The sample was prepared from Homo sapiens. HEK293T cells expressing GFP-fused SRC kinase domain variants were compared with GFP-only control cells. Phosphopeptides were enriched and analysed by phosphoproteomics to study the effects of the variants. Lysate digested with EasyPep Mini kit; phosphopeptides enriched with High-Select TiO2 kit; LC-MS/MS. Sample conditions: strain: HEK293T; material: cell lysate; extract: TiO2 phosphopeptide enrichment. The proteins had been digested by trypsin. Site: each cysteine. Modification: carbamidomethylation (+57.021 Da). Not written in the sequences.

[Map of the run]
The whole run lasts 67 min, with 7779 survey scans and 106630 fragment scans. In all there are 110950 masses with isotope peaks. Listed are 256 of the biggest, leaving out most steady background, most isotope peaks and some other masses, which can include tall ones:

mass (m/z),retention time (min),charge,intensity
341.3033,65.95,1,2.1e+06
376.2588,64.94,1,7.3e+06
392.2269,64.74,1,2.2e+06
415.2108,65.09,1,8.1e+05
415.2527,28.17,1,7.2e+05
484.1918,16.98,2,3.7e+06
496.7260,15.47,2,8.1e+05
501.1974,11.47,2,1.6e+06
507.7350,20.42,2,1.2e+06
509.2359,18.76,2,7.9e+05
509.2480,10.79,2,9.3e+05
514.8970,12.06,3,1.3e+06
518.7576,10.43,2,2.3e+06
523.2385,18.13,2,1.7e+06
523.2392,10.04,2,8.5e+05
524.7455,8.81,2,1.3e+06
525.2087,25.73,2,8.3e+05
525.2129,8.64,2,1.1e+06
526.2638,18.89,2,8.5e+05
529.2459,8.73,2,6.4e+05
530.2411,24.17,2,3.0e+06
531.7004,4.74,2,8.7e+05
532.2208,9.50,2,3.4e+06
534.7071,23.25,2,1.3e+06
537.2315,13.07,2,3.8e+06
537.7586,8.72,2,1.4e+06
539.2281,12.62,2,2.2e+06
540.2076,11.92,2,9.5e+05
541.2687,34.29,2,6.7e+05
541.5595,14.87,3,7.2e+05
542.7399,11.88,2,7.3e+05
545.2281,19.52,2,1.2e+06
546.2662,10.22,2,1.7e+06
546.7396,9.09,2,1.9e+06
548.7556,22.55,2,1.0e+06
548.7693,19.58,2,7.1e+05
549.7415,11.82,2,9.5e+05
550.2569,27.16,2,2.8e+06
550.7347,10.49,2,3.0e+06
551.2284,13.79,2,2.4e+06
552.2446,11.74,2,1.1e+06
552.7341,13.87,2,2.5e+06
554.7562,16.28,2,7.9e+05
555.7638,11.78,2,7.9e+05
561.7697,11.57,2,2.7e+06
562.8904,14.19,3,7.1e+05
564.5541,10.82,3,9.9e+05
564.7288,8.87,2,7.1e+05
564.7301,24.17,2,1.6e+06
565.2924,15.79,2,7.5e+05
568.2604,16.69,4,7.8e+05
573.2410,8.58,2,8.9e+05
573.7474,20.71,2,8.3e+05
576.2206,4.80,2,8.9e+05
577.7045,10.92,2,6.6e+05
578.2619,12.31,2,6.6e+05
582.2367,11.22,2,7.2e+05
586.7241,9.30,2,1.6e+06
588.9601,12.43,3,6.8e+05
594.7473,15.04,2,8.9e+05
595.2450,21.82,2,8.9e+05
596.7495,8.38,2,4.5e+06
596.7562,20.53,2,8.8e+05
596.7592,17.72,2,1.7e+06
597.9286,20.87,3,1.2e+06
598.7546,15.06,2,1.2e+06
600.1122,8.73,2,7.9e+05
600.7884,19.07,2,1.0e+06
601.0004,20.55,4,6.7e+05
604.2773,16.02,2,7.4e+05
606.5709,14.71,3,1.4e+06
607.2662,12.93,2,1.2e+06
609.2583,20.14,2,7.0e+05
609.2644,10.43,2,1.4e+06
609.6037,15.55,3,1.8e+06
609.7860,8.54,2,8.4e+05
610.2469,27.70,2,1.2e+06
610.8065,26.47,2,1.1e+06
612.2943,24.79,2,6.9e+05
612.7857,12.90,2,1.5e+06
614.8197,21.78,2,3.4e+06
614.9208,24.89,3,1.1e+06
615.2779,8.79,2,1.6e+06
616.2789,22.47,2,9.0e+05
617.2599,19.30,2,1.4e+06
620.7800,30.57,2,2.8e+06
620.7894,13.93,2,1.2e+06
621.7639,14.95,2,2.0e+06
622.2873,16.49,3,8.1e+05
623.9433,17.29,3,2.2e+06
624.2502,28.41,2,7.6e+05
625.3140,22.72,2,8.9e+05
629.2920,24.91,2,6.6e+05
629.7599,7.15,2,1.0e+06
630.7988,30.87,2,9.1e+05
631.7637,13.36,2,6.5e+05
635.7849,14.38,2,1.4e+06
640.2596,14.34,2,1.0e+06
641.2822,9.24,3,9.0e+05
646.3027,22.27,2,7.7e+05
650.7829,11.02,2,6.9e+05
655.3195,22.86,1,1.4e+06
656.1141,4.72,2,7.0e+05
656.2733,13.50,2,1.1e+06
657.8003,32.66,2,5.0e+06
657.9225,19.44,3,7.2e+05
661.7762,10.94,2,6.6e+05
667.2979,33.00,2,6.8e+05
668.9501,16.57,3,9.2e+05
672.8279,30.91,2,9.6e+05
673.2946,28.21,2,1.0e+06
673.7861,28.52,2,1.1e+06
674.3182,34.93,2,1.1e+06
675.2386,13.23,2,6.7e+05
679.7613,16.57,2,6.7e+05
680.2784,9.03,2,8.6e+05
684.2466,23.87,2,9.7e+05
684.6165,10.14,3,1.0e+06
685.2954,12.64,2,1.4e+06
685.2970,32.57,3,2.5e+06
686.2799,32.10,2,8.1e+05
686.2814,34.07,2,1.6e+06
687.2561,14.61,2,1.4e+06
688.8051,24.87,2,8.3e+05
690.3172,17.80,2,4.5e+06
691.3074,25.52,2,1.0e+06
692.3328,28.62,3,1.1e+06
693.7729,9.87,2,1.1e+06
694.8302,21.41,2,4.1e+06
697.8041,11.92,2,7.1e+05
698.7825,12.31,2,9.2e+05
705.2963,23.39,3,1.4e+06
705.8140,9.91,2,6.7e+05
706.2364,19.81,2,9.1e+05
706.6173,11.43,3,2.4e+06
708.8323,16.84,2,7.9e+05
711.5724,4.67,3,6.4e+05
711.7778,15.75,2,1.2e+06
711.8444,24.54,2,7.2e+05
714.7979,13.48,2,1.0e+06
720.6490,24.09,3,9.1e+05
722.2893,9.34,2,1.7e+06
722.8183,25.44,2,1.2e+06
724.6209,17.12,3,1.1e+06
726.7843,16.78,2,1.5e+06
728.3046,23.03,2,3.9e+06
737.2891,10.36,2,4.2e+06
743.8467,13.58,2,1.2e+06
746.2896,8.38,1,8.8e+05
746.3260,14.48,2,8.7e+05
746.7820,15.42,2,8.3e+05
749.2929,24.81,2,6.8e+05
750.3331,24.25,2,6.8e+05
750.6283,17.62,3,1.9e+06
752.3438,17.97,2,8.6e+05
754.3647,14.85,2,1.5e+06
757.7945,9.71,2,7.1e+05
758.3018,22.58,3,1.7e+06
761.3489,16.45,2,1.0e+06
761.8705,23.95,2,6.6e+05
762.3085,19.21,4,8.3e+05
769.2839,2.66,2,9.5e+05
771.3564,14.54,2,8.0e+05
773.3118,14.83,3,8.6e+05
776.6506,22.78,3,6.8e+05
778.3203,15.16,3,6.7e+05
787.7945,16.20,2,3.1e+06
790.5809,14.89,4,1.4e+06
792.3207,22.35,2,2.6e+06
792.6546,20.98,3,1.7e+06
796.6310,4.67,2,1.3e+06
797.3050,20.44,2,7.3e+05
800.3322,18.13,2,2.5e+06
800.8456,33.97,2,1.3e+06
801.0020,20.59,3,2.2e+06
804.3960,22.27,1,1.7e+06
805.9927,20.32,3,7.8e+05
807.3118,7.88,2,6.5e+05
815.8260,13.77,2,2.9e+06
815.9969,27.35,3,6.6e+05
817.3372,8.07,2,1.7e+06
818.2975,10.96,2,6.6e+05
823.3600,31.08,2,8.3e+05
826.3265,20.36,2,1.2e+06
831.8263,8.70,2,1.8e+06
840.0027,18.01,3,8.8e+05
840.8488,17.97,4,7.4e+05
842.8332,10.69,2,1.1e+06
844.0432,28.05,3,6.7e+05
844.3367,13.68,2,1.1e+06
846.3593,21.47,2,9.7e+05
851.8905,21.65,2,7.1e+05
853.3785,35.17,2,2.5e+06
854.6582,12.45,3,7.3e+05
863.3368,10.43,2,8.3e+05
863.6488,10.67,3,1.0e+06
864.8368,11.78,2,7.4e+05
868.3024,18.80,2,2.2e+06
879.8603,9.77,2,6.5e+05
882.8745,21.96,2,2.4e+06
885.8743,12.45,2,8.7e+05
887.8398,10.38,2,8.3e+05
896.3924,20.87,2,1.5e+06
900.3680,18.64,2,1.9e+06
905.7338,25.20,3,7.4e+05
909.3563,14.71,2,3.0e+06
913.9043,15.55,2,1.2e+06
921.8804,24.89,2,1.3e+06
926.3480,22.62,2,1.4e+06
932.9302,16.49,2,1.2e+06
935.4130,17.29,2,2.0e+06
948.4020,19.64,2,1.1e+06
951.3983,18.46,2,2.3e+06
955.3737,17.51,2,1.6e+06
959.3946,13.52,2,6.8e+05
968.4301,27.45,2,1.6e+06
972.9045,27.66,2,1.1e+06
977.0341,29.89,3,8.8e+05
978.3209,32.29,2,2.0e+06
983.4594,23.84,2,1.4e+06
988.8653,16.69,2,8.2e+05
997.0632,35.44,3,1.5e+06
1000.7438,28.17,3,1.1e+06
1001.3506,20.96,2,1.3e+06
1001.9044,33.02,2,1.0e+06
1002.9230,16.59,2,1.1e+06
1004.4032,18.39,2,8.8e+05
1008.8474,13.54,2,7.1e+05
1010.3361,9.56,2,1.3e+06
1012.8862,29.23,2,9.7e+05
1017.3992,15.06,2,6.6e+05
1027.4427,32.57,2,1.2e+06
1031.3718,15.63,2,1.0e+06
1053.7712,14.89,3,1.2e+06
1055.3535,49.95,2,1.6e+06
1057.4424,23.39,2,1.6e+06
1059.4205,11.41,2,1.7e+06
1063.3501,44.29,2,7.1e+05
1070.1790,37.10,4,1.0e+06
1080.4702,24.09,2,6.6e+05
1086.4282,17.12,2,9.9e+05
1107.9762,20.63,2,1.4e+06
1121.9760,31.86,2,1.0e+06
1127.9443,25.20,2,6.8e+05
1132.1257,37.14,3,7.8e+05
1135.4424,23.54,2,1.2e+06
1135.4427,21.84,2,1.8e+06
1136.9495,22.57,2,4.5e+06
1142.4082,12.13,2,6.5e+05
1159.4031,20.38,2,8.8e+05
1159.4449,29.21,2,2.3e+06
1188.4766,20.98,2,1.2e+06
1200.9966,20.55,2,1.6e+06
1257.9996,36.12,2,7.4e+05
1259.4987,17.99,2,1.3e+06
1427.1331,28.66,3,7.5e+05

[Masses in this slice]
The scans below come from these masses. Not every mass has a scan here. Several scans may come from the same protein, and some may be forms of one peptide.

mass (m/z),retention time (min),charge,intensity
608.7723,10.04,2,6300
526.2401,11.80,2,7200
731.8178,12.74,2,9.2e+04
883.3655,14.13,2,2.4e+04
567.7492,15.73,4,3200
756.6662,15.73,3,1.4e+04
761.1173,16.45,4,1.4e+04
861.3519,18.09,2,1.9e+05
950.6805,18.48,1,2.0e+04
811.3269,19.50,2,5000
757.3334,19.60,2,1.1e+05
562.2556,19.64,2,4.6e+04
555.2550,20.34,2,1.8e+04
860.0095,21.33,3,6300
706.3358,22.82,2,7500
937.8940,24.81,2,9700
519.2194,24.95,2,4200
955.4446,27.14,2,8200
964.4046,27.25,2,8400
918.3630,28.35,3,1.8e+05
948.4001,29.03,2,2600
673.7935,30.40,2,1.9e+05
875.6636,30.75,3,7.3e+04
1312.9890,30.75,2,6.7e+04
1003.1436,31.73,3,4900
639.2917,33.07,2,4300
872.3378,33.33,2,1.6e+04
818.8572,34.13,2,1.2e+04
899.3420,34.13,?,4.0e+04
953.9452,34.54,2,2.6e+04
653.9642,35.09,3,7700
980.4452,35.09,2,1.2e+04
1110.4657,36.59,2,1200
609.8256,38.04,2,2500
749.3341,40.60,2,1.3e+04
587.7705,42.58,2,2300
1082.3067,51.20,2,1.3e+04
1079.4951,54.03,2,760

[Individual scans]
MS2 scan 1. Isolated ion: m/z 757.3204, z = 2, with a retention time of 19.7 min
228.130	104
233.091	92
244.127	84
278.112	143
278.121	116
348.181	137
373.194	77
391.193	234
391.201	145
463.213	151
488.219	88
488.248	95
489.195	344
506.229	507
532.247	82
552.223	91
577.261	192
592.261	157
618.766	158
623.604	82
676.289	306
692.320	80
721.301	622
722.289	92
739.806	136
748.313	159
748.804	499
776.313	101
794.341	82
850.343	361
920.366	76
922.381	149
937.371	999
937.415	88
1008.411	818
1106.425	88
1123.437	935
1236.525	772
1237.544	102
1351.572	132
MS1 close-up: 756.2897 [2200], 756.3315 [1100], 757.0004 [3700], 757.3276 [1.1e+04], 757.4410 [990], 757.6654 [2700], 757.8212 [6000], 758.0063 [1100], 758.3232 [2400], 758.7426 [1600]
Peak annotations:
* 463.213 = y_4
* 592.261 = y_5 +E
* 721.301 = y_6 +E
* 850.343 = y_7 +E
* 937.371 = y_8 +S
* 1008.411 = y_9 +A
* 1123.437 = y_10 +D
* 1236.525 = y_11 +L
* 618.766 = y_11^2+
* 278.112 = b_2 +YN
* 391.201 = b_3 +L
* 506.229 = b_4 +D
* 577.261 = b_5 +A
* 922.381 = b_8 +SEE
* 244.127 = y_2-NH3
* 1106.425 = y_10-NH3
* 373.194 = b_3-H2O
* 488.219 = b_4-H2O
* 489.195 = b_4-NH3
* 776.313 = b_7-NH3
* 748.313 = precursor-H2O^2+
* 748.804 = precursor-NH3^2+
Likeliest peptide: YNLDASEEEDSNK
Confidence: 99%
Alternatives: none in contention
Source protein: Zinc finger Ran-binding domain-containing protein 2 (ZRANB2, O95218)

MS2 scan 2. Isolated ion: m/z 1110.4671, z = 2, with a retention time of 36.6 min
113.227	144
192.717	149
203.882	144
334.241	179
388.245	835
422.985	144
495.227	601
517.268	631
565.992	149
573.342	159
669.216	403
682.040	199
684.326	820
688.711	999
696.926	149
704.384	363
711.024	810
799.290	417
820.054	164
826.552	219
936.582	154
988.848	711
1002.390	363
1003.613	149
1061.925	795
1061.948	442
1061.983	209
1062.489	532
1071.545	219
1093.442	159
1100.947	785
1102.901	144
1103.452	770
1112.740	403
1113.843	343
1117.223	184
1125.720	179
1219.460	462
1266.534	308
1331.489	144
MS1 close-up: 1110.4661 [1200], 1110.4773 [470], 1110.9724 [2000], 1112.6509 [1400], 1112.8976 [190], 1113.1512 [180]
Peak annotations:
* 684.326 = y_6
* 495.227 = b_4
Likeliest peptide: EHLDDY[+79.9663]GEAPVETDGEHVK
Confidence: 55%
Alternatives: anything else [45%]
Source protein: Ski-like protein (SKIL, P12757), if the peptide is right

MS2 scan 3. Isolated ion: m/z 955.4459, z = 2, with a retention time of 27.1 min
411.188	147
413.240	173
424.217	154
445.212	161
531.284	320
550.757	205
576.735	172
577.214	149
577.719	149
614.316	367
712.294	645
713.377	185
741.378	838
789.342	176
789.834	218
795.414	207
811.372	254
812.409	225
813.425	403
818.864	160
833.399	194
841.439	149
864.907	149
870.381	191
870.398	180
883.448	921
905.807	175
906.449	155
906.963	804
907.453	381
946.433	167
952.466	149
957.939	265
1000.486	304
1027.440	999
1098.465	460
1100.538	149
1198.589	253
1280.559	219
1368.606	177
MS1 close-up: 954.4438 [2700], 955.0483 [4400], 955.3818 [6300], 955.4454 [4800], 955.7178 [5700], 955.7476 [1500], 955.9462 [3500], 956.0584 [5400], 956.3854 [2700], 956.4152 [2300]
Peak annotations:
* 531.284 = y_5
* 712.294 = y_6 +T[+79.9663]
* 811.372 = y_7 +V
* 1027.440 = y_9 +SE
* 1098.465 = y_10 +A
* 1368.606 = y_13 +AQA
* 870.398 = y_16^2+ +ELE
* 413.240 = b_4
* 741.378 = b_7 +EAQ
* 812.409 = b_8 +A
* 883.448 = b_9 +A
* 1198.589 = b_12 +SEV
* 614.316 = y_6-H3PO4
* 713.377 = y_7-H3PO4
* 1000.486 = y_10-H3PO4
* 576.735 = y_11-NH3^2+
* 1280.559 = y_12-NH3
* 952.466 = b_10-H2O
* 906.449 = precursor-H3PO4^2+
* 946.433 = precursor-H2O^2+
Likeliest peptide: VAELEAQAASEVT[+79.9663]PTGEK
Confidence: 55%
Alternatives: VAELEAQAASEVTPT[+79.9663]GEK [45%]
The site of the modification is ambiguous.
Source protein: Homer protein homolog 3 (HOMER3, Q9NSC5)

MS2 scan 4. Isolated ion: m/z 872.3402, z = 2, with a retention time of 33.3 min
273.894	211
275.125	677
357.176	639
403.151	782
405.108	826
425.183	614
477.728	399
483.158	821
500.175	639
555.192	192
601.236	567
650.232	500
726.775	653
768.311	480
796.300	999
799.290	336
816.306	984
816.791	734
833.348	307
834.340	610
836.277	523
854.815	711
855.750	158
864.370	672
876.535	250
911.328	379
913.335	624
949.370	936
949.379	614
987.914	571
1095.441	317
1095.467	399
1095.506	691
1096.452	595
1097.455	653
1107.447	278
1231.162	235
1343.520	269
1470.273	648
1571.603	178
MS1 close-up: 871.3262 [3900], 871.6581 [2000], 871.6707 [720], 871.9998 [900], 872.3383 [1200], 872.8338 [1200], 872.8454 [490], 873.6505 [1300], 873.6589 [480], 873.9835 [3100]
Peak annotations:
* 833.348 = y_6
* 1095.441 = y_8 +FD
* 796.300 = b_6
* 911.328 = b_7 +D
* 601.236 = y_4-NH3
* 816.306 = y_6-NH3
* 726.775 = y_11-H2O^2+
* 500.175 = b_4-H2O
* 768.311 = a_6
* 405.108 = int(CED)
Likeliest peptide: ICEDMFDSQEY[+79.9663]VK
Confidence: 70%
Alternatives: ICEDMFDS[+79.9663]QEYVK [20%]
The site of the modification is ambiguous.
Source protein: E3 SUMO-protein ligase ZNF451 (ZNF451, Q9Y4E5)

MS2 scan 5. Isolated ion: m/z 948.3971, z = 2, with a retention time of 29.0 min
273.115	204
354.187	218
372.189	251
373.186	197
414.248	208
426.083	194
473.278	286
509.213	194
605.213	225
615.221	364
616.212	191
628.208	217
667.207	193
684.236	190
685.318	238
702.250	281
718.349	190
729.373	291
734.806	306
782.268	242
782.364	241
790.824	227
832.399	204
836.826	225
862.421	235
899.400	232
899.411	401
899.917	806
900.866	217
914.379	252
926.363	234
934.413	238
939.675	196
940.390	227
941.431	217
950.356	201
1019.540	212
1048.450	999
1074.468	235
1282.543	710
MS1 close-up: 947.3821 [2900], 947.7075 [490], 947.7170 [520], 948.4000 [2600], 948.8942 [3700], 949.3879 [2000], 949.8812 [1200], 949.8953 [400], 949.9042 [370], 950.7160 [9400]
Peak annotations:
* 414.248 = y_4
* 685.318 = y_14-H3PO4^2+
* 509.213 = b_5-NH3
* 899.411 = precursor-H3PO4^2+
* 899.917 = precursor-H3PO4^2+ iso1
Likeliest peptide: AGNWPGS[+79.9663]PQVSGPS[+79.9663]PAAR
Confidence: 25%
Alternatives: AGNWPGSPQVS[+79.9663]GPS[+79.9663]PAAR [15%]; AGNWPGS[+79.9663]PQVS[+79.9663]GPSPAAR [15%]; anything else [45%]
The site of the modification is ambiguous.
Source protein: Mediator of RNA polymerase II transcription subunit 14 (MED14, O60244), if the peptide is right

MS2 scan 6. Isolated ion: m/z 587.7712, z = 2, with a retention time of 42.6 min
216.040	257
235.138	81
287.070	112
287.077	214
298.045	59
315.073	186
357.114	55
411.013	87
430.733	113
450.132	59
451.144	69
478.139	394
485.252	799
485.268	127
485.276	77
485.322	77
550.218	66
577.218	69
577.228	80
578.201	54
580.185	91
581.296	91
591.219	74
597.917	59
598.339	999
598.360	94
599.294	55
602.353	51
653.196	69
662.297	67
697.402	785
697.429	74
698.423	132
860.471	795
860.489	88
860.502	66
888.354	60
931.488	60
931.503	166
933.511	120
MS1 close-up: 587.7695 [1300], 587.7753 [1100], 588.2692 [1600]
Peak annotations:
* 485.252 = y_3 +FYR
* 598.339 = y_4 +L
* 697.402 = y_5 +V
* 860.471 = y_6 +Y
* 430.733 = y_6^2+
* 931.503 = y_7 +A
* 315.073 = b_2 +Y[+79.9663]A
* 478.139 = b_3 +Y
* 216.040 = a_1
* 287.077 = a_2
Likeliest peptide: Y[+79.9663]AYVLFYR
Confidence: 99%
Alternatives: none in contention
Source protein: Isoform 3 of Ubiquitin carboxyl-terminal hydrolase 19 (USP19, O94966-3) (or a close relative)

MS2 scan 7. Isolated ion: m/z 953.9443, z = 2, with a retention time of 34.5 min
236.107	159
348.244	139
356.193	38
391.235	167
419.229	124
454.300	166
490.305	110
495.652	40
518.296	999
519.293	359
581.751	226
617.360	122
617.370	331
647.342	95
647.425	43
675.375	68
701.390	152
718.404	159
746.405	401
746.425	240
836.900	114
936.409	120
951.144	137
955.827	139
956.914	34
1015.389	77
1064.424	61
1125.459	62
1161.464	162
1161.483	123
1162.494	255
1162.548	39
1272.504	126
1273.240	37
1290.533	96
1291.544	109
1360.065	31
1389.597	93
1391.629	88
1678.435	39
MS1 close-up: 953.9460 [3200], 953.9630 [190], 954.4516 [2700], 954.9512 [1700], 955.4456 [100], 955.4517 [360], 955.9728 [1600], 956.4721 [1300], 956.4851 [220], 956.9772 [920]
Peak annotations:
* 1064.424 = y_9
* 1161.483 = y_10 +P
* 1290.533 = y_11 +E
* 1389.597 = y_12 +V
* 836.900 = y_15^2+ +ALV
* 419.229 = b_4
* 518.296 = b_5 +V
* 617.370 = b_6 +V
* 746.405 = b_7 +E
* 1272.504 = y_11-H2O
* 391.235 = a_4
* 490.305 = a_5
* 1291.544 = y_11 iso1
Likeliest peptide: YAALVVEPTSDGNY[+79.9663]VTK
Confidence: 85%
Alternatives: YAALVVEPTSDGNYVT[+79.9663]K [5%]
The site of the modification is ambiguous.
Source protein: DNA polymerase alpha catalytic subunit (POLA1, P09884)

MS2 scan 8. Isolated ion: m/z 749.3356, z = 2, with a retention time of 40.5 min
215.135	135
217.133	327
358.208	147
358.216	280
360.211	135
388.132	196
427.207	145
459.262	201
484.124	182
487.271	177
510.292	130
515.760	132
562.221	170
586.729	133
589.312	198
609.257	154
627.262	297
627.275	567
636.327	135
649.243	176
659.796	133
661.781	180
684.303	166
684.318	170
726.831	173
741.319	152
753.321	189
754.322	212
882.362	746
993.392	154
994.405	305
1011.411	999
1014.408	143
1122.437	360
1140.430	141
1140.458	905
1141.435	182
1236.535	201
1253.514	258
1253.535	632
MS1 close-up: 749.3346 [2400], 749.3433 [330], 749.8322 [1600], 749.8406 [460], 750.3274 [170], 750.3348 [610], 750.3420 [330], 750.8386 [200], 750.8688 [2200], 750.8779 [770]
Peak annotations:
* 510.292 = y_4
* 753.321 = y_5 +Y[+79.9663]
* 882.362 = y_6 +E
* 1011.411 = y_7 +E
* 1140.458 = y_8 +E
* 1253.535 = y_9 +L
* 627.275 = y_9^2+
* 358.216 = b_3 +MLL
* 993.392 = y_7-H2O
* 1122.437 = y_8-H2O
* 562.221 = y_8-NH3^2+
Likeliest peptide: MLLEEEY[+79.9663]YLSK
Confidence: 95%
Alternatives: none in contention
Source protein: Deubiquitinase MYSM1 (MYSM1, Q5VVJ2)

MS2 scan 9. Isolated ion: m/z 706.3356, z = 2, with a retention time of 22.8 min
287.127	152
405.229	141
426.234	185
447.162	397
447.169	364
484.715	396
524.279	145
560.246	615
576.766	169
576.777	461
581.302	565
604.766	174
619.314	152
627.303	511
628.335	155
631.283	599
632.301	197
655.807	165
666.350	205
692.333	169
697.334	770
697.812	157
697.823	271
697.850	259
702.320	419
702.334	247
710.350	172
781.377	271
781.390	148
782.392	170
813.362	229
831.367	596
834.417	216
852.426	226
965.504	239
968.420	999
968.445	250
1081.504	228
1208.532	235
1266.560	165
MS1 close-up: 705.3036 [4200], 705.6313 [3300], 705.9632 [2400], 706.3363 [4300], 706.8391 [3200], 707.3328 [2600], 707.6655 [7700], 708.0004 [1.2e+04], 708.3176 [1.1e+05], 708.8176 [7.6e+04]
Peak annotations:
* 447.162 = y_3 +Y[+79.9663]GK
* 560.246 = y_4 +L
* 631.283 = y_5 +A
* 702.320 = y_6 +A
* 831.367 = y_7 +E
* 968.420 = y_8 +H
* 484.715 = y_8^2+
* 1081.504 = y_9 +L
* 576.777 = y_10^2+ +A
* 627.303 = y_11^2+ +T
* 655.807 = y_12^2+ +G
* 581.302 = b_6
* 710.350 = b_7 +E
* 781.390 = b_8 +A
* 852.426 = b_9 +A
* 965.504 = b_10 +L
* 1208.532 = b_11 +Y[+79.9663]
* 604.766 = b_11^2+
* 813.362 = y_7-H2O
* 426.234 = b_5-H2O
* 692.333 = b_7-H2O
* 834.417 = b_9-H2O
* 697.334 = precursor-H2O^2+
* 697.823 = precursor-NH3^2+
Likeliest peptide: TGTALHEAALY[+79.9663]GK
Confidence: 99%
Alternatives: none in contention
Source protein: Caskin-2 (CASKIN2, Q8WXE0)

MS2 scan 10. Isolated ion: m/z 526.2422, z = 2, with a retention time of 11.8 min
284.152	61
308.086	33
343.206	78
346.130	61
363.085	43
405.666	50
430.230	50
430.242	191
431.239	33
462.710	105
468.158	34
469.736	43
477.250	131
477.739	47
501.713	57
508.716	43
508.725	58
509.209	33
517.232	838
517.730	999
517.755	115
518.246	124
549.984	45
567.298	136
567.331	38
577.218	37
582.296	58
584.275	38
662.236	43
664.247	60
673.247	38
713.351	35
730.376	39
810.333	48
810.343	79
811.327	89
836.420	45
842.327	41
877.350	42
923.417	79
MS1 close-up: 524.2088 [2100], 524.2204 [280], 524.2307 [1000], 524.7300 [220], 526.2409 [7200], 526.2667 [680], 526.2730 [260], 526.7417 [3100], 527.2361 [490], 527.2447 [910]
Peak annotations:
* 343.206 = y_3 +PAR
* 430.242 = y_4 +S
* 567.298 = y_5 +H
* 284.152 = y_5^2+
* 810.333 = y_6 +Y[+79.9663]
* 405.666 = y_6^2+
* 923.417 = y_7 +L
* 877.350 = b_7
* 468.158 = b_3-NH3
* 346.130 = b_5-H2O^2+
* 477.250 = precursor-H3PO4^2+
* 517.232 = precursor-H2O^2+
* 517.730 = precursor-NH3^2+
Likeliest peptide: QLY[+79.9663]HSPAR
Confidence: 99%
Alternatives: none in contention
Source protein: ELAV-like protein 1 (ELAVL1, Q15717)

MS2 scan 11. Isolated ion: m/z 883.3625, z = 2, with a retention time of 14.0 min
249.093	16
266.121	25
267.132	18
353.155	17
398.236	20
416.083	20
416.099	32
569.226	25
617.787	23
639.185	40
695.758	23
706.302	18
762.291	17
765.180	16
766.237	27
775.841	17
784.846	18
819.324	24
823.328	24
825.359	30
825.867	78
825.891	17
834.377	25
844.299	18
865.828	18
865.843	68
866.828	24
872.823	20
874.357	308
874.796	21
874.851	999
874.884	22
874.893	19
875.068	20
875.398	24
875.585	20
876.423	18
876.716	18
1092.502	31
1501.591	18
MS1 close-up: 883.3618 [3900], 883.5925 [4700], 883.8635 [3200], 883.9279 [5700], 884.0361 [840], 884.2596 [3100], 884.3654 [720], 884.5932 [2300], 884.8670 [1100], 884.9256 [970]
Peak annotations:
* 706.302 = y_6
* 819.324 = y_15^2+
* 266.121 = b_2 +QH
* 353.155 = b_3 +S
* 834.377 = precursor-H3PO4^2+
* 874.357 = precursor-H2O^2+
* 874.851 = precursor-NH3^2+
Likeliest peptide: QHSPGSADS[+79.9663]LSNDSQR
Confidence: 45%
Alternatives: QHSPGS[+79.9663]ADSLSNDSQR [30%]; QHS[+79.9663]PGSADSLSNDSQR [10%]; anything else [15%]
The site of the modification is ambiguous.
Source protein: Protein CBFA2T2 (CBFA2T2, O43439)

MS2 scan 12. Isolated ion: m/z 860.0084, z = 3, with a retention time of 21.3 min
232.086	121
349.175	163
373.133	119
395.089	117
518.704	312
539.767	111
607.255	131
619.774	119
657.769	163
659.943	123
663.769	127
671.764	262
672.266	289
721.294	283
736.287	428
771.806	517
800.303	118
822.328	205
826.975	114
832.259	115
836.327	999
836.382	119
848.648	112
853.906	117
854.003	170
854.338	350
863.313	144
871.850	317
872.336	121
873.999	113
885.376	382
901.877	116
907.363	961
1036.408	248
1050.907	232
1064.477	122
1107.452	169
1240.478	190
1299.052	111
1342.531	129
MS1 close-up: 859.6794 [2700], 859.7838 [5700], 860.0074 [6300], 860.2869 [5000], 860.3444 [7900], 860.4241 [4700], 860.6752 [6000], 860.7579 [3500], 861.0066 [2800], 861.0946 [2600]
Peak annotations:
* 349.175 = y_3 +SDK
* 607.255 = y_5 +EE
* 721.294 = y_6 +N
* 836.327 = y_7 +D
* 907.363 = y_8 +A
* 1036.408 = y_9 +E
* 518.704 = y_9^2+
* 1107.452 = y_10 +A
* 1342.531 = b_11
* 671.764 = b_11^2+
* 736.287 = b_12^2+ +E
* 771.806 = b_13^2+ +A
* 871.850 = b_15^2+ +EA
* 1050.907 = b_18^2+ +DNE
* 854.003 = precursor-H2O^3+
* 854.338 = precursor-NH3^3+
* 672.266 = b_11^2+ iso1
Likeliest peptide: VTETSSHDIY[+79.9663]EEAEADNEESDK
Confidence: 60%
Alternatives: VTETS[+79.9663]SHDIYEEAEADNEESDK [10%]; VT[+79.9663]ETSSHDIYEEAEADNEESDK [5%]; VTETSS[+79.9663]HDIYEEAEADNEESDK [5%]; anything else [20%]
The site of the modification is ambiguous.
Source protein: MAP7 domain-containing protein 3 (MAP7D3, Q8IWC1)

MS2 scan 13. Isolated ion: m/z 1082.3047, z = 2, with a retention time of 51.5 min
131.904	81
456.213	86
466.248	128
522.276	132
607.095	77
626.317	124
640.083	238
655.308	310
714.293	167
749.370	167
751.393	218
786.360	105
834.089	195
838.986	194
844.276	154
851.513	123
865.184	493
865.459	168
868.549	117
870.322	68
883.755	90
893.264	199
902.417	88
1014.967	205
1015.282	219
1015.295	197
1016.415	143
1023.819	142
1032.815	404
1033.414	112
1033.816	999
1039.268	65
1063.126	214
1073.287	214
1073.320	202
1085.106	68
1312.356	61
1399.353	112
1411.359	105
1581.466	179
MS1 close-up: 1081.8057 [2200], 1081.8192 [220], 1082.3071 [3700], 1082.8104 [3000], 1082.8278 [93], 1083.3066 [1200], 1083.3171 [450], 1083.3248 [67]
Peak annotations: none made
Likeliest peptide: unknown

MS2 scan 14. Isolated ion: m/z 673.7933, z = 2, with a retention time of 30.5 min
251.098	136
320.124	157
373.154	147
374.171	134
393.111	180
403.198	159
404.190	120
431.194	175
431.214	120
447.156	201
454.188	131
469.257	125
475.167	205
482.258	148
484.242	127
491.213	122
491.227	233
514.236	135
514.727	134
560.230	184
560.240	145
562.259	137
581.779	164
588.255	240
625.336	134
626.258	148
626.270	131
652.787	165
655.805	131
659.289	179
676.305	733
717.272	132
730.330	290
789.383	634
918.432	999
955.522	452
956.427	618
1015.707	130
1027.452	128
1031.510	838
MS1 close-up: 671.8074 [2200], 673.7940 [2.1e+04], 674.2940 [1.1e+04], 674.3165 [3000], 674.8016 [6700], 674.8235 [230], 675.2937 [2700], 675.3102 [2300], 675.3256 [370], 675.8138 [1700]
Peak annotations: none made
Likeliest peptide: unknown

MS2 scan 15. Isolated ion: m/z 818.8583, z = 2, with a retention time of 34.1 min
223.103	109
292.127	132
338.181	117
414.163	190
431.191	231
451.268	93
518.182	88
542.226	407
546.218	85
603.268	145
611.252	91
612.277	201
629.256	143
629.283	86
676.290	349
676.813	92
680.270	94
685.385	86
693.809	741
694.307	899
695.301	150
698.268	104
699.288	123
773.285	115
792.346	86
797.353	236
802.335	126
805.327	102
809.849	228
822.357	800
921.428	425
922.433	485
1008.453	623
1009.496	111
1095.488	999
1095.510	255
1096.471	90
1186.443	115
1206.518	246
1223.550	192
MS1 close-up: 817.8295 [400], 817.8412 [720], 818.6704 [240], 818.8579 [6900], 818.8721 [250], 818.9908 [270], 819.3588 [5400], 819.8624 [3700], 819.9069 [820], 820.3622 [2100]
Peak annotations:
* 338.181 = y_2 +YR
* 451.268 = y_3 +L
* 694.307 = y_4 +Y[+79.9663]
* 822.357 = y_5 +Q
* 921.428 = y_6 +V
* 1008.453 = y_7 +S
* 1095.488 = y_8 +S
* 1223.550 = y_9 +Q
* 612.277 = y_9^2+
* 693.809 = y_10^2+ +Y
* 414.163 = b_3 +SYY
* 542.226 = b_4 +Q
* 629.256 = b_5 +S
* 1186.443 = b_9
* 676.290 = y_4-H2O
* 805.327 = y_5-NH3
* 1206.518 = y_9-NH3
* 603.268 = y_9-H2O^2+
* 611.252 = b_5-H2O
* 698.268 = b_6-H2O
* 797.353 = b_7-H2O
* 223.103 = a_2
* 809.849 = precursor-H2O^2+
* 922.433 = y_6 iso1
Likeliest peptide: SYYQSSVQY[+79.9663]LYR
Confidence: 99%
Alternatives: none in contention
Source protein: Dynein axonemal assembly factor 5 (DNAAF5, Q86Y56)

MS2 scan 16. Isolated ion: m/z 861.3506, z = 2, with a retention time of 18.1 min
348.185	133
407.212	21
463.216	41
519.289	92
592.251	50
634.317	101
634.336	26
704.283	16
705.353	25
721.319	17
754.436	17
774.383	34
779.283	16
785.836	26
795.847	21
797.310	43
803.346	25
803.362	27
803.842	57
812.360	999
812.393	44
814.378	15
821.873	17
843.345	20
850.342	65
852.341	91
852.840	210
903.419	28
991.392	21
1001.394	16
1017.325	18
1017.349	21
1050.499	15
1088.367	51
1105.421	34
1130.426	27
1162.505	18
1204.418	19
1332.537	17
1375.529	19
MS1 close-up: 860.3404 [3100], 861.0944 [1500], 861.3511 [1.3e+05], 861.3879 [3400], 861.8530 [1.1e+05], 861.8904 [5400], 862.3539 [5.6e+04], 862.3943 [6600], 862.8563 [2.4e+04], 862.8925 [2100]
Compared with scan 1, the neutral mass is about 208.06 Da heavier. Shared peaks include scan 1's y_4, y_5 and y_7. Shifted by that mass: scan 1's b_8 to 1130.426 (b_9 here).
Peak annotations:
* 348.185 = y_3 +SNK
* 463.216 = y_4 +D
* 592.251 = y_5 +E
* 850.342 = y_7 +EE
* 1017.349 = y_8 +S[+79.9663]
* 1088.367 = y_9 +A
* 797.310 = y_13^2+
* 519.289 = b_4
* 634.317 = b_5 +D
* 705.353 = b_6 +A
* 1001.394 = b_8 +S[+79.9663]E
* 1130.426 = b_9 +E
* 704.283 = y_6-NH3
* 1105.421 = y_10-H3PO4
* 1332.537 = y_12-H3PO4
* 774.383 = b_7-H3PO4
* 903.419 = b_8-H3PO4
* 779.283 = b_13-H2O^2+
* 812.360 = precursor-H3PO4^2+
* 852.341 = precursor-H2O^2+
* 852.840 = precursor-NH3^2+
Likeliest peptide: KYNLDAS[+79.9663]EEEDSNK
Confidence: 99%
Alternatives: none in contention
Source protein: Zinc finger Ran-binding domain-containing protein 2 (ZRANB2, O95218)

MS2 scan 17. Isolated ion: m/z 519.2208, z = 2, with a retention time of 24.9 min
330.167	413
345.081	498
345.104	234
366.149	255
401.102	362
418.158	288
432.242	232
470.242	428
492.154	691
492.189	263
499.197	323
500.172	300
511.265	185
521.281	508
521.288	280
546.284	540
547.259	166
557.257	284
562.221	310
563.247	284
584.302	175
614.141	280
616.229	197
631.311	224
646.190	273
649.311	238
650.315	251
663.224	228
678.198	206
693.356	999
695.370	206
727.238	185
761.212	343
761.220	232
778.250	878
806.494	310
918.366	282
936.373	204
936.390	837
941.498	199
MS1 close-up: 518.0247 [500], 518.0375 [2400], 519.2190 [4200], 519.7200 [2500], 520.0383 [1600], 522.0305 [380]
Peak annotations:
* 432.242 = y_4
* 546.284 = y_5 +N
* 693.356 = y_6 +F
* 936.390 = y_7 +Y[+79.9663]
* 345.081 = b_2 +TY[+79.9663]
* 492.154 = b_3 +F
* 663.224 = b_5 +NG
* 778.250 = b_6 +D
* 918.366 = y_7-H2O
* 646.190 = b_5-NH3
* 761.220 = b_6-NH3
* 470.242 = precursor-H3PO4^2+
Likeliest peptide: TY[+79.9663]FNGDLK
Confidence: 99%
Alternatives: none in contention
Source protein: MAP7 domain-containing protein 3 (MAP7D3, Q8IWC1)

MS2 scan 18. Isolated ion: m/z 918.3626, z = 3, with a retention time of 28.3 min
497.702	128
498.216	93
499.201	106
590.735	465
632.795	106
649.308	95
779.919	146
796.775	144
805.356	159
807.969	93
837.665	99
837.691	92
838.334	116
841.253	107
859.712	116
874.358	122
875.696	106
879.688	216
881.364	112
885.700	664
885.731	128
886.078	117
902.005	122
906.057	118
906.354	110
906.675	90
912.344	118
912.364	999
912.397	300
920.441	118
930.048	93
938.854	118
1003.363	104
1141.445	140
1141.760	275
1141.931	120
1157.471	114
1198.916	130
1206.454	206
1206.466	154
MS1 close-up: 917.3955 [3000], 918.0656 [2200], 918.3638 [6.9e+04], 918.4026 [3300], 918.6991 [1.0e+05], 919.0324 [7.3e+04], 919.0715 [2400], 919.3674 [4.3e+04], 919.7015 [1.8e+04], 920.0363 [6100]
Peak annotations:
* 497.702 = y_7^2+
* 590.735 = y_9^2+ +GE
* 938.854 = y_14^2+
* 1003.363 = y_15^2+ +E
* 1141.445 = y_17^2+ +YI
* 885.700 = precursor-H3PO4^3+
* 912.364 = precursor-H2O^3+
Likeliest peptide: ENVEYIEREES[+79.9663]DGEY[+79.9663]DEFGRK
Confidence: 70%
Alternatives: ENVEY[+79.9663]IEREESDGEY[+79.9663]DEFGRK [20%]
The site of the modification is ambiguous.
Source protein: Zinc finger Ran-binding domain-containing protein 2 (ZRANB2, O95218)

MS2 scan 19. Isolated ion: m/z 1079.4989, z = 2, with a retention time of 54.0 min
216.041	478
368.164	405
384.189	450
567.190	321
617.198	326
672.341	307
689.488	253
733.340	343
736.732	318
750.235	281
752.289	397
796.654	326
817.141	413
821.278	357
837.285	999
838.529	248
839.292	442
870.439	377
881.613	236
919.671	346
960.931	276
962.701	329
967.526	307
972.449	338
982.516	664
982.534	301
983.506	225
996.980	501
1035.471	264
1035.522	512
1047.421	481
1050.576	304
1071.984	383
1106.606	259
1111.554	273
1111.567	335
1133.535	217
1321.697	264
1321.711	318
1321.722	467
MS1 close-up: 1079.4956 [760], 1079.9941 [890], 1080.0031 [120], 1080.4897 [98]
Peak annotations:
* 368.164 = y_3 +FMA
* 837.285 = y_6 +PY[+79.9663]E
* 1047.421 = y_8 +PI
* 982.516 = b_9
* 1111.567 = b_10 +E
* 1321.697 = b_12 +PI
* 384.189 = b_4-NH3
* 960.931 = b_16-NH3^2+
* 617.198 = int(PY[+79.9663]EF)
* 216.041 = immonium Y(ph)
Likeliest peptide: TNGKEPELLEPIPY[+79.9663]EFMA
Confidence: 60%
Alternatives: anything else [40%]
Source protein: Large ribosomal subunit protein eL21 (RPL21, P46778), if the peptide is right

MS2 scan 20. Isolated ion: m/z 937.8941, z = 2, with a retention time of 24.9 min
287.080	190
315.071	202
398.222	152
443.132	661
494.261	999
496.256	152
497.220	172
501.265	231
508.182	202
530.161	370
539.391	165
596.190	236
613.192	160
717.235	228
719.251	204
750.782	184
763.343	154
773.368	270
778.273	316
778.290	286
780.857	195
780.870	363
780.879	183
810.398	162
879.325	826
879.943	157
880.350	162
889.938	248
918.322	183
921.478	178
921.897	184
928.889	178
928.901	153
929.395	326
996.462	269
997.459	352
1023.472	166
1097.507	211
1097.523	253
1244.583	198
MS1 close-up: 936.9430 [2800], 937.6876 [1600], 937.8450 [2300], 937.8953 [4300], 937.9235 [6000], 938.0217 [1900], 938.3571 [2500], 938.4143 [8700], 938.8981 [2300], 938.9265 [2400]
Peak annotations:
* 494.261 = y_4
* 810.398 = y_7 +TNT
* 996.462 = y_9 +GE
* 1097.507 = y_10 +T
* 1244.583 = y_11 +F
* 780.857 = y_14^2+ +QST
* 315.071 = b_2 +AY[+79.9663]
* 443.132 = b_3 +Q
* 530.161 = b_4 +S
* 778.273 = b_6 +TF
* 879.325 = b_7 +T
* 613.192 = b_5-H2O
* 918.322 = b_8-H2O
* 287.080 = a_2
* 928.889 = precursor-H2O^2+
* 929.395 = precursor-NH3^2+
Likeliest peptide: AY[+79.9663]QSTFTGETNTPYSK
Confidence: 99%
Alternatives: none in contention
Source protein: Histone-lysine N-methyltransferase 2D (KMT2D, O14686)

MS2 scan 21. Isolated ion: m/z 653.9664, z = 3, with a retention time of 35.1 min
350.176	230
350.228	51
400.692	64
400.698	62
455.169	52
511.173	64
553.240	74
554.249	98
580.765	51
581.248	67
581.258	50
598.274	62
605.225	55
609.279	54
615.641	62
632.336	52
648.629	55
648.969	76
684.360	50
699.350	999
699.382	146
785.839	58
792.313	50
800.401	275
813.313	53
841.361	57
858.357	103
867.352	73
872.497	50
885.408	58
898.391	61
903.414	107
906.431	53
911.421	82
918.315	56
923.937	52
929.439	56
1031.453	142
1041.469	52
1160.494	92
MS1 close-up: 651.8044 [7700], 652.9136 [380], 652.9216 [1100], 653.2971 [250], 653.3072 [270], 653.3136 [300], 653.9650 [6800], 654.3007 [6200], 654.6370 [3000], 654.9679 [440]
Peak annotations:
* 699.350 = y_5
* 350.176 = y_5^2+
* 800.401 = y_6 +T
* 400.698 = y_6^2+
* 929.439 = y_7 +E
* 785.839 = y_12^2+
* 867.352 = y_13^2+ +Y
* 1031.453 = b_8
* 1160.494 = b_9 +E
* 911.421 = y_7-H2O
* 1041.469 = y_8-NH3
* 858.357 = y_13-H2O^2+
* 792.313 = b_12-H2O^2+
* 898.391 = b_14-H2O^2+
* 553.240 = int(PY[+79.9663]LV)
Likeliest peptide: IIYHMDEEETPY[+79.9663]LVK
Confidence: 90%
Alternatives: none in contention
Source protein: Putative segment polarity protein dishevelled homolog DVL1P1 (DVL1P1, P54792) (or a close relative)

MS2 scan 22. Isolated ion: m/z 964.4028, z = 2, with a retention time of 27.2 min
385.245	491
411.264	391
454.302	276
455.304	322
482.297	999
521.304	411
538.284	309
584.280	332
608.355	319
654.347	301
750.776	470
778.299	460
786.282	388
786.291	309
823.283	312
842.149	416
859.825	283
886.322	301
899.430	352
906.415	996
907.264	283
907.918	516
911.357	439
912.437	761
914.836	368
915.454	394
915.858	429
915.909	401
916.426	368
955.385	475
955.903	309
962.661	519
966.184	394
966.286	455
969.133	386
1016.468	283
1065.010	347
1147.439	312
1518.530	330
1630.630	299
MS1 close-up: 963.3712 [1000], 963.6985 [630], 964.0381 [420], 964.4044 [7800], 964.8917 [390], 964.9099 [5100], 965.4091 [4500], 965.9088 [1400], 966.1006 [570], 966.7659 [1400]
Peak annotations:
* 786.282 = y_6
* 1630.630 = y_14
* 411.264 = b_4
* 482.297 = b_5 +A
* 654.347 = b_7 +GD
* 912.437 = b_9 +EE
* 750.776 = y_13-NH3^2+
* 521.304 = b_6-H2O
* 454.302 = a_5
* 955.385 = precursor-H2O^2+
* 955.903 = precursor-NH3^2+
* 385.245 = int(LSLA)
Likeliest peptide: PLSLAGDEETECQSS[+79.9663]PK
Confidence: 50%
Alternatives: PLSLAGDEETECQS[+79.9663]SPK [15%]; anything else [35%]
The site of the modification is ambiguous.
Source protein: tRNA 2'-phosphotransferase 1 (TRPT1, Q86TN4), if the peptide is right

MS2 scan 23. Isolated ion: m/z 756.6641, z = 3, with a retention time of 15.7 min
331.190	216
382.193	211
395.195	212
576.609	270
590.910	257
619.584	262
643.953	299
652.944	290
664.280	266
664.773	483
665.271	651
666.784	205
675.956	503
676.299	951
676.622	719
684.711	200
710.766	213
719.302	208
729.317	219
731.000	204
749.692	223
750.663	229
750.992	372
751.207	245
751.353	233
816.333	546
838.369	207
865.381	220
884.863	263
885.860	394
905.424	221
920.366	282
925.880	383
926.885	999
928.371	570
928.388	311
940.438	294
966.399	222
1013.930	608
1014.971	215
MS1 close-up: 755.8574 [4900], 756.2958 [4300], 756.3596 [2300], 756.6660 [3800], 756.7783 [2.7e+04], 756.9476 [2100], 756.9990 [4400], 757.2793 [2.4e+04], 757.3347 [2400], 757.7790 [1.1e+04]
Peak annotations:
* 664.773 = y_11^2+
* 816.333 = y_14^2+ +TSD
* 884.863 = y_15^2+ +H
* 928.371 = y_16^2+ +S
* 675.956 = y_18^3+ +AV
* 940.438 = b_9
* 925.880 = b_16^2+
* 750.663 = precursor-H2O^3+
* 750.992 = precursor-NH3^3+
* 665.271 = y_11^2+ iso1
Likeliest peptide: LEAVSHTSDMHRGY[+79.9663]ADSPSK
Confidence: 90%
Alternatives: none in contention
Source protein: Adenylyl cyclase-associated protein 1 (CAP1, Q01518)

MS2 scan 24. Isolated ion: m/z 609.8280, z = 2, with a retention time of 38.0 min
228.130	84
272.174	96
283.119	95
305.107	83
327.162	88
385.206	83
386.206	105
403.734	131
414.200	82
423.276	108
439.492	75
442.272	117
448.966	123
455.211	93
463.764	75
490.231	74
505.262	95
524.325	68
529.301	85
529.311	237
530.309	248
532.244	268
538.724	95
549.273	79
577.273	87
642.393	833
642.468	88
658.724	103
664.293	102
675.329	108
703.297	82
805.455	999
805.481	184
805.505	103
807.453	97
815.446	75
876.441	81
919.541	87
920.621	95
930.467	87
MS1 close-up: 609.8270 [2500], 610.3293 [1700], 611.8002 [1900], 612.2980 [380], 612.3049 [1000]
Peak annotations:
* 272.174 = y_2 +PR
* 442.272 = y_4 +GL
* 529.311 = y_5 +S
* 642.393 = y_6 +I
* 805.455 = y_7 +Y
* 414.200 = b_4
* 577.273 = b_5 +Y
* 930.467 = b_9-NH3
* 386.206 = a_4
Likeliest peptide: DANLYISGLPR
Confidence: 99%
Alternatives: none in contention
Source protein: ELAV-like protein 1 (ELAVL1, Q15717)

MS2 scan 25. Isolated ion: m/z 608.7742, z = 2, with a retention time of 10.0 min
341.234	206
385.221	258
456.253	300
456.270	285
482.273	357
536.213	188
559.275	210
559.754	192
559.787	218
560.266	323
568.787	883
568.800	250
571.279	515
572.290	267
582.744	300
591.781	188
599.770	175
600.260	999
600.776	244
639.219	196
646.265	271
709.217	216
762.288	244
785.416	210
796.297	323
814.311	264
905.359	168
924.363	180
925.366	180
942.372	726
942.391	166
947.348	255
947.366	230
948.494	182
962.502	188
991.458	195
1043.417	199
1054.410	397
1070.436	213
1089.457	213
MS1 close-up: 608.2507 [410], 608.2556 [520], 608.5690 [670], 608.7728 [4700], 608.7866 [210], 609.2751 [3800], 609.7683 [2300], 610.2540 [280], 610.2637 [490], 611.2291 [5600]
Peak annotations:
* 646.265 = y_4
* 947.348 = y_7 +ADD
* 341.234 = b_3 +RLA
* 456.253 = b_4 +D
* 571.279 = b_5 +D
* 814.311 = b_6 +Y[+79.9663]
* 942.372 = b_7 +Q
* 1070.436 = b_8 +Q
* 385.221 = y_3-H2O
* 1043.417 = y_8-NH3
* 796.297 = b_6-H2O
* 924.363 = b_7-H2O
* 559.787 = precursor-H3PO4^2+
* 599.770 = precursor-H2O^2+
* 600.260 = precursor-NH3^2+
* 925.366 = b_7-H2O iso1
Likeliest peptide: RLADDY[+79.9663]QQK
Confidence: 99%
Alternatives: none in contention
Source protein: MAP7 domain-containing protein 3 (MAP7D3, Q8IWC1)

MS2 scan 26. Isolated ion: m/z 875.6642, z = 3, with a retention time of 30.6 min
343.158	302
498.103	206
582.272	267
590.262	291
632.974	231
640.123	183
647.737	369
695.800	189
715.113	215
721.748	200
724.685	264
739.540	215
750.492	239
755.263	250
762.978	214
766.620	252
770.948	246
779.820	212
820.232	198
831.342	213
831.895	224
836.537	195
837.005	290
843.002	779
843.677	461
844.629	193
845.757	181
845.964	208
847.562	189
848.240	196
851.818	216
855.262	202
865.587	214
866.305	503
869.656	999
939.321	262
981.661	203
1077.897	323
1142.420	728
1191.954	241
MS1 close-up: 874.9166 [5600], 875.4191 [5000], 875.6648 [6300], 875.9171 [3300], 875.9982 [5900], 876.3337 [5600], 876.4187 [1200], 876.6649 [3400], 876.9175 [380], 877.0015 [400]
Peak annotations:
* 866.305 = y_6
* 939.321 = y_14^2+
* 343.158 = b_3 +ENV
* 831.342 = b_14-H3PO4^2+
* 843.002 = precursor-H3PO4^3+
* 869.656 = precursor-H2O^3+
Likeliest peptide: ENVEYIEREES[+79.9663]DGEY[+79.9663]DEFGR
Confidence: 45%
Alternatives: ENVEY[+79.9663]IEREESDGEY[+79.9663]DEFGR [10%]; anything else [45%]
The site of the modification is ambiguous.
Source protein: Zinc finger Ran-binding domain-containing protein 2 (ZRANB2, O95218), if the peptide is right

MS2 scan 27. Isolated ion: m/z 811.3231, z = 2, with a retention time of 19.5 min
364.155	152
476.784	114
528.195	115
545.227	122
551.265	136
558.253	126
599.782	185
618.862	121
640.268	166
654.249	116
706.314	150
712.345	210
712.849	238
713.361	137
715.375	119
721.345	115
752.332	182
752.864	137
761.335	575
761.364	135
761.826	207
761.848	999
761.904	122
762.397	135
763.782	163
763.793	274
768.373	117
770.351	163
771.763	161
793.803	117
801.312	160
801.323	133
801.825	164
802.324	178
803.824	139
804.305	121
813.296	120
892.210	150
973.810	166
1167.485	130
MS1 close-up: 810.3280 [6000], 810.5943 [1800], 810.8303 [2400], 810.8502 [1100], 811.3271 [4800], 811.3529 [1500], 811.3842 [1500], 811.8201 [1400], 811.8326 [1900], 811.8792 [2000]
Peak annotations:
* 551.265 = y_5-H3PO4
* 802.324 = precursor-H2O^2+
Likeliest peptide: ESAEADGLAES[+79.9663]SYGR
Confidence: 30%
Alternatives: ESAEADGLAESS[+79.9663]YGR [25%]; ESAEADGLAESSY[+79.9663]GR [5%]; anything else [40%]
The site of the modification is ambiguous.
Source protein: Microtubule cross-linking factor 2 (MTCL2, O94964), if the peptide is right

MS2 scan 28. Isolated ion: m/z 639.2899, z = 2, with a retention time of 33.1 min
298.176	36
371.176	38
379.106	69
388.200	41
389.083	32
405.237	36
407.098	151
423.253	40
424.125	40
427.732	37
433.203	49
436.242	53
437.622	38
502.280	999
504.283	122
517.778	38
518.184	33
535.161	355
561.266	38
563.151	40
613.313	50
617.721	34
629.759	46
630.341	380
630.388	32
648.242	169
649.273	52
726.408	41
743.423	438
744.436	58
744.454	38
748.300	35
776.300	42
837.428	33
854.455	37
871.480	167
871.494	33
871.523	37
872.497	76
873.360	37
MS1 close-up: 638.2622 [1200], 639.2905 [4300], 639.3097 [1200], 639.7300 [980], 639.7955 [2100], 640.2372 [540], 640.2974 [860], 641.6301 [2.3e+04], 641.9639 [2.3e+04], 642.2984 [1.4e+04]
Peak annotations:
* 502.280 = y_4
* 630.341 = y_5 +Q
* 743.423 = y_6 +L
* 871.480 = y_7 +Q
* 436.242 = y_7^2+
* 517.778 = y_8^2+ +Y
* 407.098 = b_2 +Y[+79.9663]Y
* 535.161 = b_3 +Q
* 648.242 = b_4 +L
* 776.300 = b_5 +Q
* 873.360 = b_6 +P
* 388.200 = y_3-NH3
* 613.313 = y_5-NH3
* 726.408 = y_6-NH3
* 854.455 = y_7-NH3
* 427.732 = y_7-NH3^2+
* 389.083 = b_2-H2O
* 379.106 = a_2
Likeliest peptide: Y[+79.9663]YQLQPMVR
Confidence: 90%
Alternatives: YY[+79.9663]QLQPMVR [10%]
The site of the modification is ambiguous.
Source protein: BTB/POZ domain-containing protein KCTD15 (KCTD15, Q96SI1)

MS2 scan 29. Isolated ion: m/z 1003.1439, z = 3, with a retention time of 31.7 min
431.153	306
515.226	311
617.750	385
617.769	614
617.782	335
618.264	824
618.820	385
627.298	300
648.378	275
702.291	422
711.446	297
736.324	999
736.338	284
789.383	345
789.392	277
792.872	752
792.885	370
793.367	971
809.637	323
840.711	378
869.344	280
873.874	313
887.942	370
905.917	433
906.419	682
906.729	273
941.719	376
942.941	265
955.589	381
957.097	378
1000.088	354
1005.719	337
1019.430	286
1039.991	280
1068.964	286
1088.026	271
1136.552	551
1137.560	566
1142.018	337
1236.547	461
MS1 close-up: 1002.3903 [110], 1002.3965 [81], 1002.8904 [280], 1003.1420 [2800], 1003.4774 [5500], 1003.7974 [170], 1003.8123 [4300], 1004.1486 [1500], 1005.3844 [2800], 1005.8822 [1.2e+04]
Peak annotations:
* 617.769 = y_11^2+
* 792.872 = y_15^2+
* 905.917 = y_17^2+ +PE
* 1088.026 = y_21^2+
* 1136.552 = y_22^2+ +P
* 736.324 = b_8
* 793.367 = y_15^2+ iso1
* 906.419 = y_17^2+ iso1
Likeliest peptide: YGGSVGSQPPPVAPEPGPVPSS[+79.9663]PSQEPPTK
Confidence: 30%
Alternatives: YGGSVGSQPPPVAPEPGPVPS[+79.9663]SPSQEPPTK [15%]; YGGSVGSQPPPVAPEPGPVPSSPS[+79.9663]QEPPTK [10%]; anything else [45%]
The site of the modification is ambiguous.
Source protein: UBX domain-containing protein 1 (UBXN1, Q04323), if the peptide is right

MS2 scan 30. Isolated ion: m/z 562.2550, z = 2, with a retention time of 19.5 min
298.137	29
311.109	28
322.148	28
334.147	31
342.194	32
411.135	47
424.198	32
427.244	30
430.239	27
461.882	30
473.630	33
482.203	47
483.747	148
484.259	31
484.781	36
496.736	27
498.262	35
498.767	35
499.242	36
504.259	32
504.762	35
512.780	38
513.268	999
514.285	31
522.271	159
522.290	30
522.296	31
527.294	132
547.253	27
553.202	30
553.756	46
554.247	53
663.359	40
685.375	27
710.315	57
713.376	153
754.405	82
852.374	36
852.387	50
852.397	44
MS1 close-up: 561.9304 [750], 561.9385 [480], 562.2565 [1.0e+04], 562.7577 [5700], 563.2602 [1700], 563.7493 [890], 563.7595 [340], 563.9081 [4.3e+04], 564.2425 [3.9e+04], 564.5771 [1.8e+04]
Peak annotations:
* 430.239 = y_4
* 527.294 = y_5 +P
* 713.376 = y_6 +W
* 411.135 = b_3 +S[+79.9663]RS
* 499.242 = b_4-H3PO4
* 513.268 = precursor-H3PO4^2+
Likeliest peptide: S[+79.9663]RSWPASPR
Confidence: 50%
Alternatives: SRS[+79.9663]WPASPR [40%]
The site of the modification is ambiguous.
Source protein: Prostate tumor-overexpressed gene 1 protein (PTOV1, Q86YD1)

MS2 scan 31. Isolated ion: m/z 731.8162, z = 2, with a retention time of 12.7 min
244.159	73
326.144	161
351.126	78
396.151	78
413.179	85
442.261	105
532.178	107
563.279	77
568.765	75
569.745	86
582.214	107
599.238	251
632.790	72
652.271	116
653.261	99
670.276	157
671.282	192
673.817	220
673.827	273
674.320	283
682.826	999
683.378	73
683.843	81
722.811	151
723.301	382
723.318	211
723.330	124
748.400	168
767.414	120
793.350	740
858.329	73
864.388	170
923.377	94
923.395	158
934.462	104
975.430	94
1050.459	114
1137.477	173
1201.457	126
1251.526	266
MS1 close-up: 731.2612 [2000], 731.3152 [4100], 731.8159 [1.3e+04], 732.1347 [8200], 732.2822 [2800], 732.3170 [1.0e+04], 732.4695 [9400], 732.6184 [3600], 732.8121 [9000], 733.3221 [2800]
Peak annotations:
* 442.261 = y_4
* 793.350 = y_7 +PSS[+79.9663]
* 864.388 = y_8 +A
* 1050.459 = y_10 +GE
* 1137.477 = y_11 +S
* 1251.526 = y_12 +N
* 326.144 = b_3 +PNN
* 413.179 = b_4 +S
* 599.238 = b_6 +GE
* 670.276 = b_7 +A
* 975.430 = y_9-H2O
* 396.151 = b_4-NH3
* 582.214 = b_6-NH3
* 652.271 = b_7-H2O
* 653.261 = b_7-NH3
* 923.377 = b_10-H3PO4
* 1201.457 = b_12-H2O
* 682.826 = precursor-H3PO4^2+
* 722.811 = precursor-H2O^2+
* 723.301 = precursor-NH3^2+
* 723.318 = precursor-H2O^2+ iso1
Likeliest peptide: PNNSGEAPSS[+79.9663]PTPK
Confidence: 75%
Alternatives: PNNSGEAPS[+79.9663]SPTPK [10%]; anything else [15%]
The site of the modification is ambiguous.
Source protein: DNA ligase 3 (LIG3, P49916)

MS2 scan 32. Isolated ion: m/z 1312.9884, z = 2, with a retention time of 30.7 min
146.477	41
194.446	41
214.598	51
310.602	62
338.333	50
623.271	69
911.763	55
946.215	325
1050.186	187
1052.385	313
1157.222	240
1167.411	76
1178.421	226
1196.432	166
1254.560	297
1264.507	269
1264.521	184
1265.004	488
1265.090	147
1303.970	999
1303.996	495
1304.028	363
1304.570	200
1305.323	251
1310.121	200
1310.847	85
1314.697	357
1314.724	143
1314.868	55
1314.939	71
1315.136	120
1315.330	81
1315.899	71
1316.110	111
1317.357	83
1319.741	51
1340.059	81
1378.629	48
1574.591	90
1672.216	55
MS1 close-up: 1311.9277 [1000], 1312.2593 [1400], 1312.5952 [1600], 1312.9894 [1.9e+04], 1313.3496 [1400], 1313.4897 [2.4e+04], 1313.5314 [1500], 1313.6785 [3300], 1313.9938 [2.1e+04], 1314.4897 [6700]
Peak annotations:
* 623.271 = y_5
* 1052.385 = y_8 +GEY[+79.9663]
* 1167.411 = y_9 +D
* 1303.996 = precursor-H2O^2+
Likeliest peptide: ENVEY[+79.9663]IEREESDGEY[+79.9663]DEFGR
Confidence: 40%
Alternatives: ENVEYIEREES[+79.9663]DGEY[+79.9663]DEFGR [20%]; anything else [40%]
The site of the modification is ambiguous.
Source protein: Zinc finger Ran-binding domain-containing protein 2 (ZRANB2, O95218), if the peptide is right

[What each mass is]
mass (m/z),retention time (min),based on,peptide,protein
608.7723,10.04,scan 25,RLADDY[+79.9663]QQK,MAP7D3
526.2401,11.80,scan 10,QLY[+79.9663]HSPAR,ELAVL1
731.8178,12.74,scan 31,PNNSGEAPSS[+79.9663]PTPK (site uncertain),LIG3
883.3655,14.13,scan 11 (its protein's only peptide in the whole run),QHSPGSADS[+79.9663]LSNDSQR (site uncertain),CBFA2T2 (rests on one peptide)
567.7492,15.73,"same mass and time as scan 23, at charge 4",LEAVSHTSDMHRGY[+79.9663]ADSPSK,CAP1
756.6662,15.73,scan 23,LEAVSHTSDMHRGY[+79.9663]ADSPSK,CAP1
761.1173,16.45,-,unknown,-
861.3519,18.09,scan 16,KYNLDAS[+79.9663]EEEDSNK,ZRANB2
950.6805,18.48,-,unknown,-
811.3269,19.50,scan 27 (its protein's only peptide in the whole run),ESAEADGLAES[+79.9663]SYGR (only a guess),"MTCL2, if the peptide is right (rests on one peptide)"
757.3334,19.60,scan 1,YNLDASEEEDSNK,ZRANB2
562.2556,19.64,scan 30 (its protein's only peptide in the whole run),S[+79.9663]RSWPASPR (site uncertain),PTOV1 (rests on one peptide)
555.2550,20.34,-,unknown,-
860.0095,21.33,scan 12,VTETSSHDIY[+79.9663]EEAEADNEESDK (site uncertain),MAP7D3
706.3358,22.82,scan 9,TGTALHEAALY[+79.9663]GK,CASKIN2
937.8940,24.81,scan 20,AY[+79.9663]QSTFTGETNTPYSK,KMT2D
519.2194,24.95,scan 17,TY[+79.9663]FNGDLK,MAP7D3
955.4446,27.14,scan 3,VAELEAQAASEVT[+79.9663]PTGEK (site uncertain),HOMER3
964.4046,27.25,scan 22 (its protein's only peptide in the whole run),PLSLAGDEETECQSS[+79.9663]PK (only a guess),"TRPT1, if the peptide is right (rests on one peptide)"
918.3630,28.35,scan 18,ENVEYIEREES[+79.9663]DGEY[+79.9663]DEFGRK (site uncertain),ZRANB2
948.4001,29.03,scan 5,AGNWPGS[+79.9663]PQVSGPS[+79.9663]PAAR (only a guess),"MED14, if the peptide is right"
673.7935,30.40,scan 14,unknown,-
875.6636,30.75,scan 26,ENVEYIEREES[+79.9663]DGEY[+79.9663]DEFGR (only a guess),"ZRANB2, if the peptide is right"
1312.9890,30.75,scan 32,ENVEY[+79.9663]IEREESDGEY[+79.9663]DEFGR (only a guess),"ZRANB2, if the peptide is right"
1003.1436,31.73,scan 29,YGGSVGSQPPPVAPEPGPVPSS[+79.9663]PSQEPPTK (only a guess),"UBXN1, if the peptide is right"
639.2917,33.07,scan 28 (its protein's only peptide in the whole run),Y[+79.9663]YQLQPMVR (site uncertain),KCTD15 (rests on one peptide)
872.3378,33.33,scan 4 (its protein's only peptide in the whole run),ICEDMFDSQEY[+79.9663]VK (site uncertain),ZNF451 (rests on one peptide)
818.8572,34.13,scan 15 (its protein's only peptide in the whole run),SYYQSSVQY[+79.9663]LYR,DNAAF5 (rests on one peptide)
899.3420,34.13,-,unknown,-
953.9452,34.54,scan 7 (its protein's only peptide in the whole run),YAALVVEPTSDGNY[+79.9663]VTK (site uncertain),POLA1 (rests on one peptide)
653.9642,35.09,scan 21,IIYHMDEEETPY[+79.9663]LVK,DVL1P1 (or a close relative)
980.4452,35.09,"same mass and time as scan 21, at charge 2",IIYHMDEEETPY[+79.9663]LVK,DVL1P1 (or a close relative)
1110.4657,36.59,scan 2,EHLDDY[+79.9663]GEAPVETDGEHVK (uncertain),"SKIL, if the peptide is right"
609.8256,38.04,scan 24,DANLYISGLPR,ELAVL1
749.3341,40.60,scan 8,MLLEEEY[+79.9663]YLSK,MYSM1
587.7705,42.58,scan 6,Y[+79.9663]AYVLFYR,USP19 (or a close relative)
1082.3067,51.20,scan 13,unknown,-
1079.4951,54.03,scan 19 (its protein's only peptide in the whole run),TNGKEPELLEPIPY[+79.9663]EFMA (uncertain),"RPL21, if the peptide is right (rests on one peptide)"

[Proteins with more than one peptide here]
- Scans 1, 16 and 18: 3 peptides of Zinc finger Ran-binding domain-containing protein 2 (ZRANB2, O95218). These scans cover residues 110-130 and 182-195 of its 330 residues. Scans 26 and 32 may belong here too.
- Scans 10 and 24: 2 peptides of ELAV-like protein 1 (ELAVL1, Q15717). These scans cover residues 105-115 and 198-205 of its 326 residues.
- Scans 12, 17 and 25: 3 peptides of MAP7 domain-containing protein 3 (MAP7D3, Q8IWC1). These scans cover residues 154-162, 732-753 and 804-811 of its 876 residues.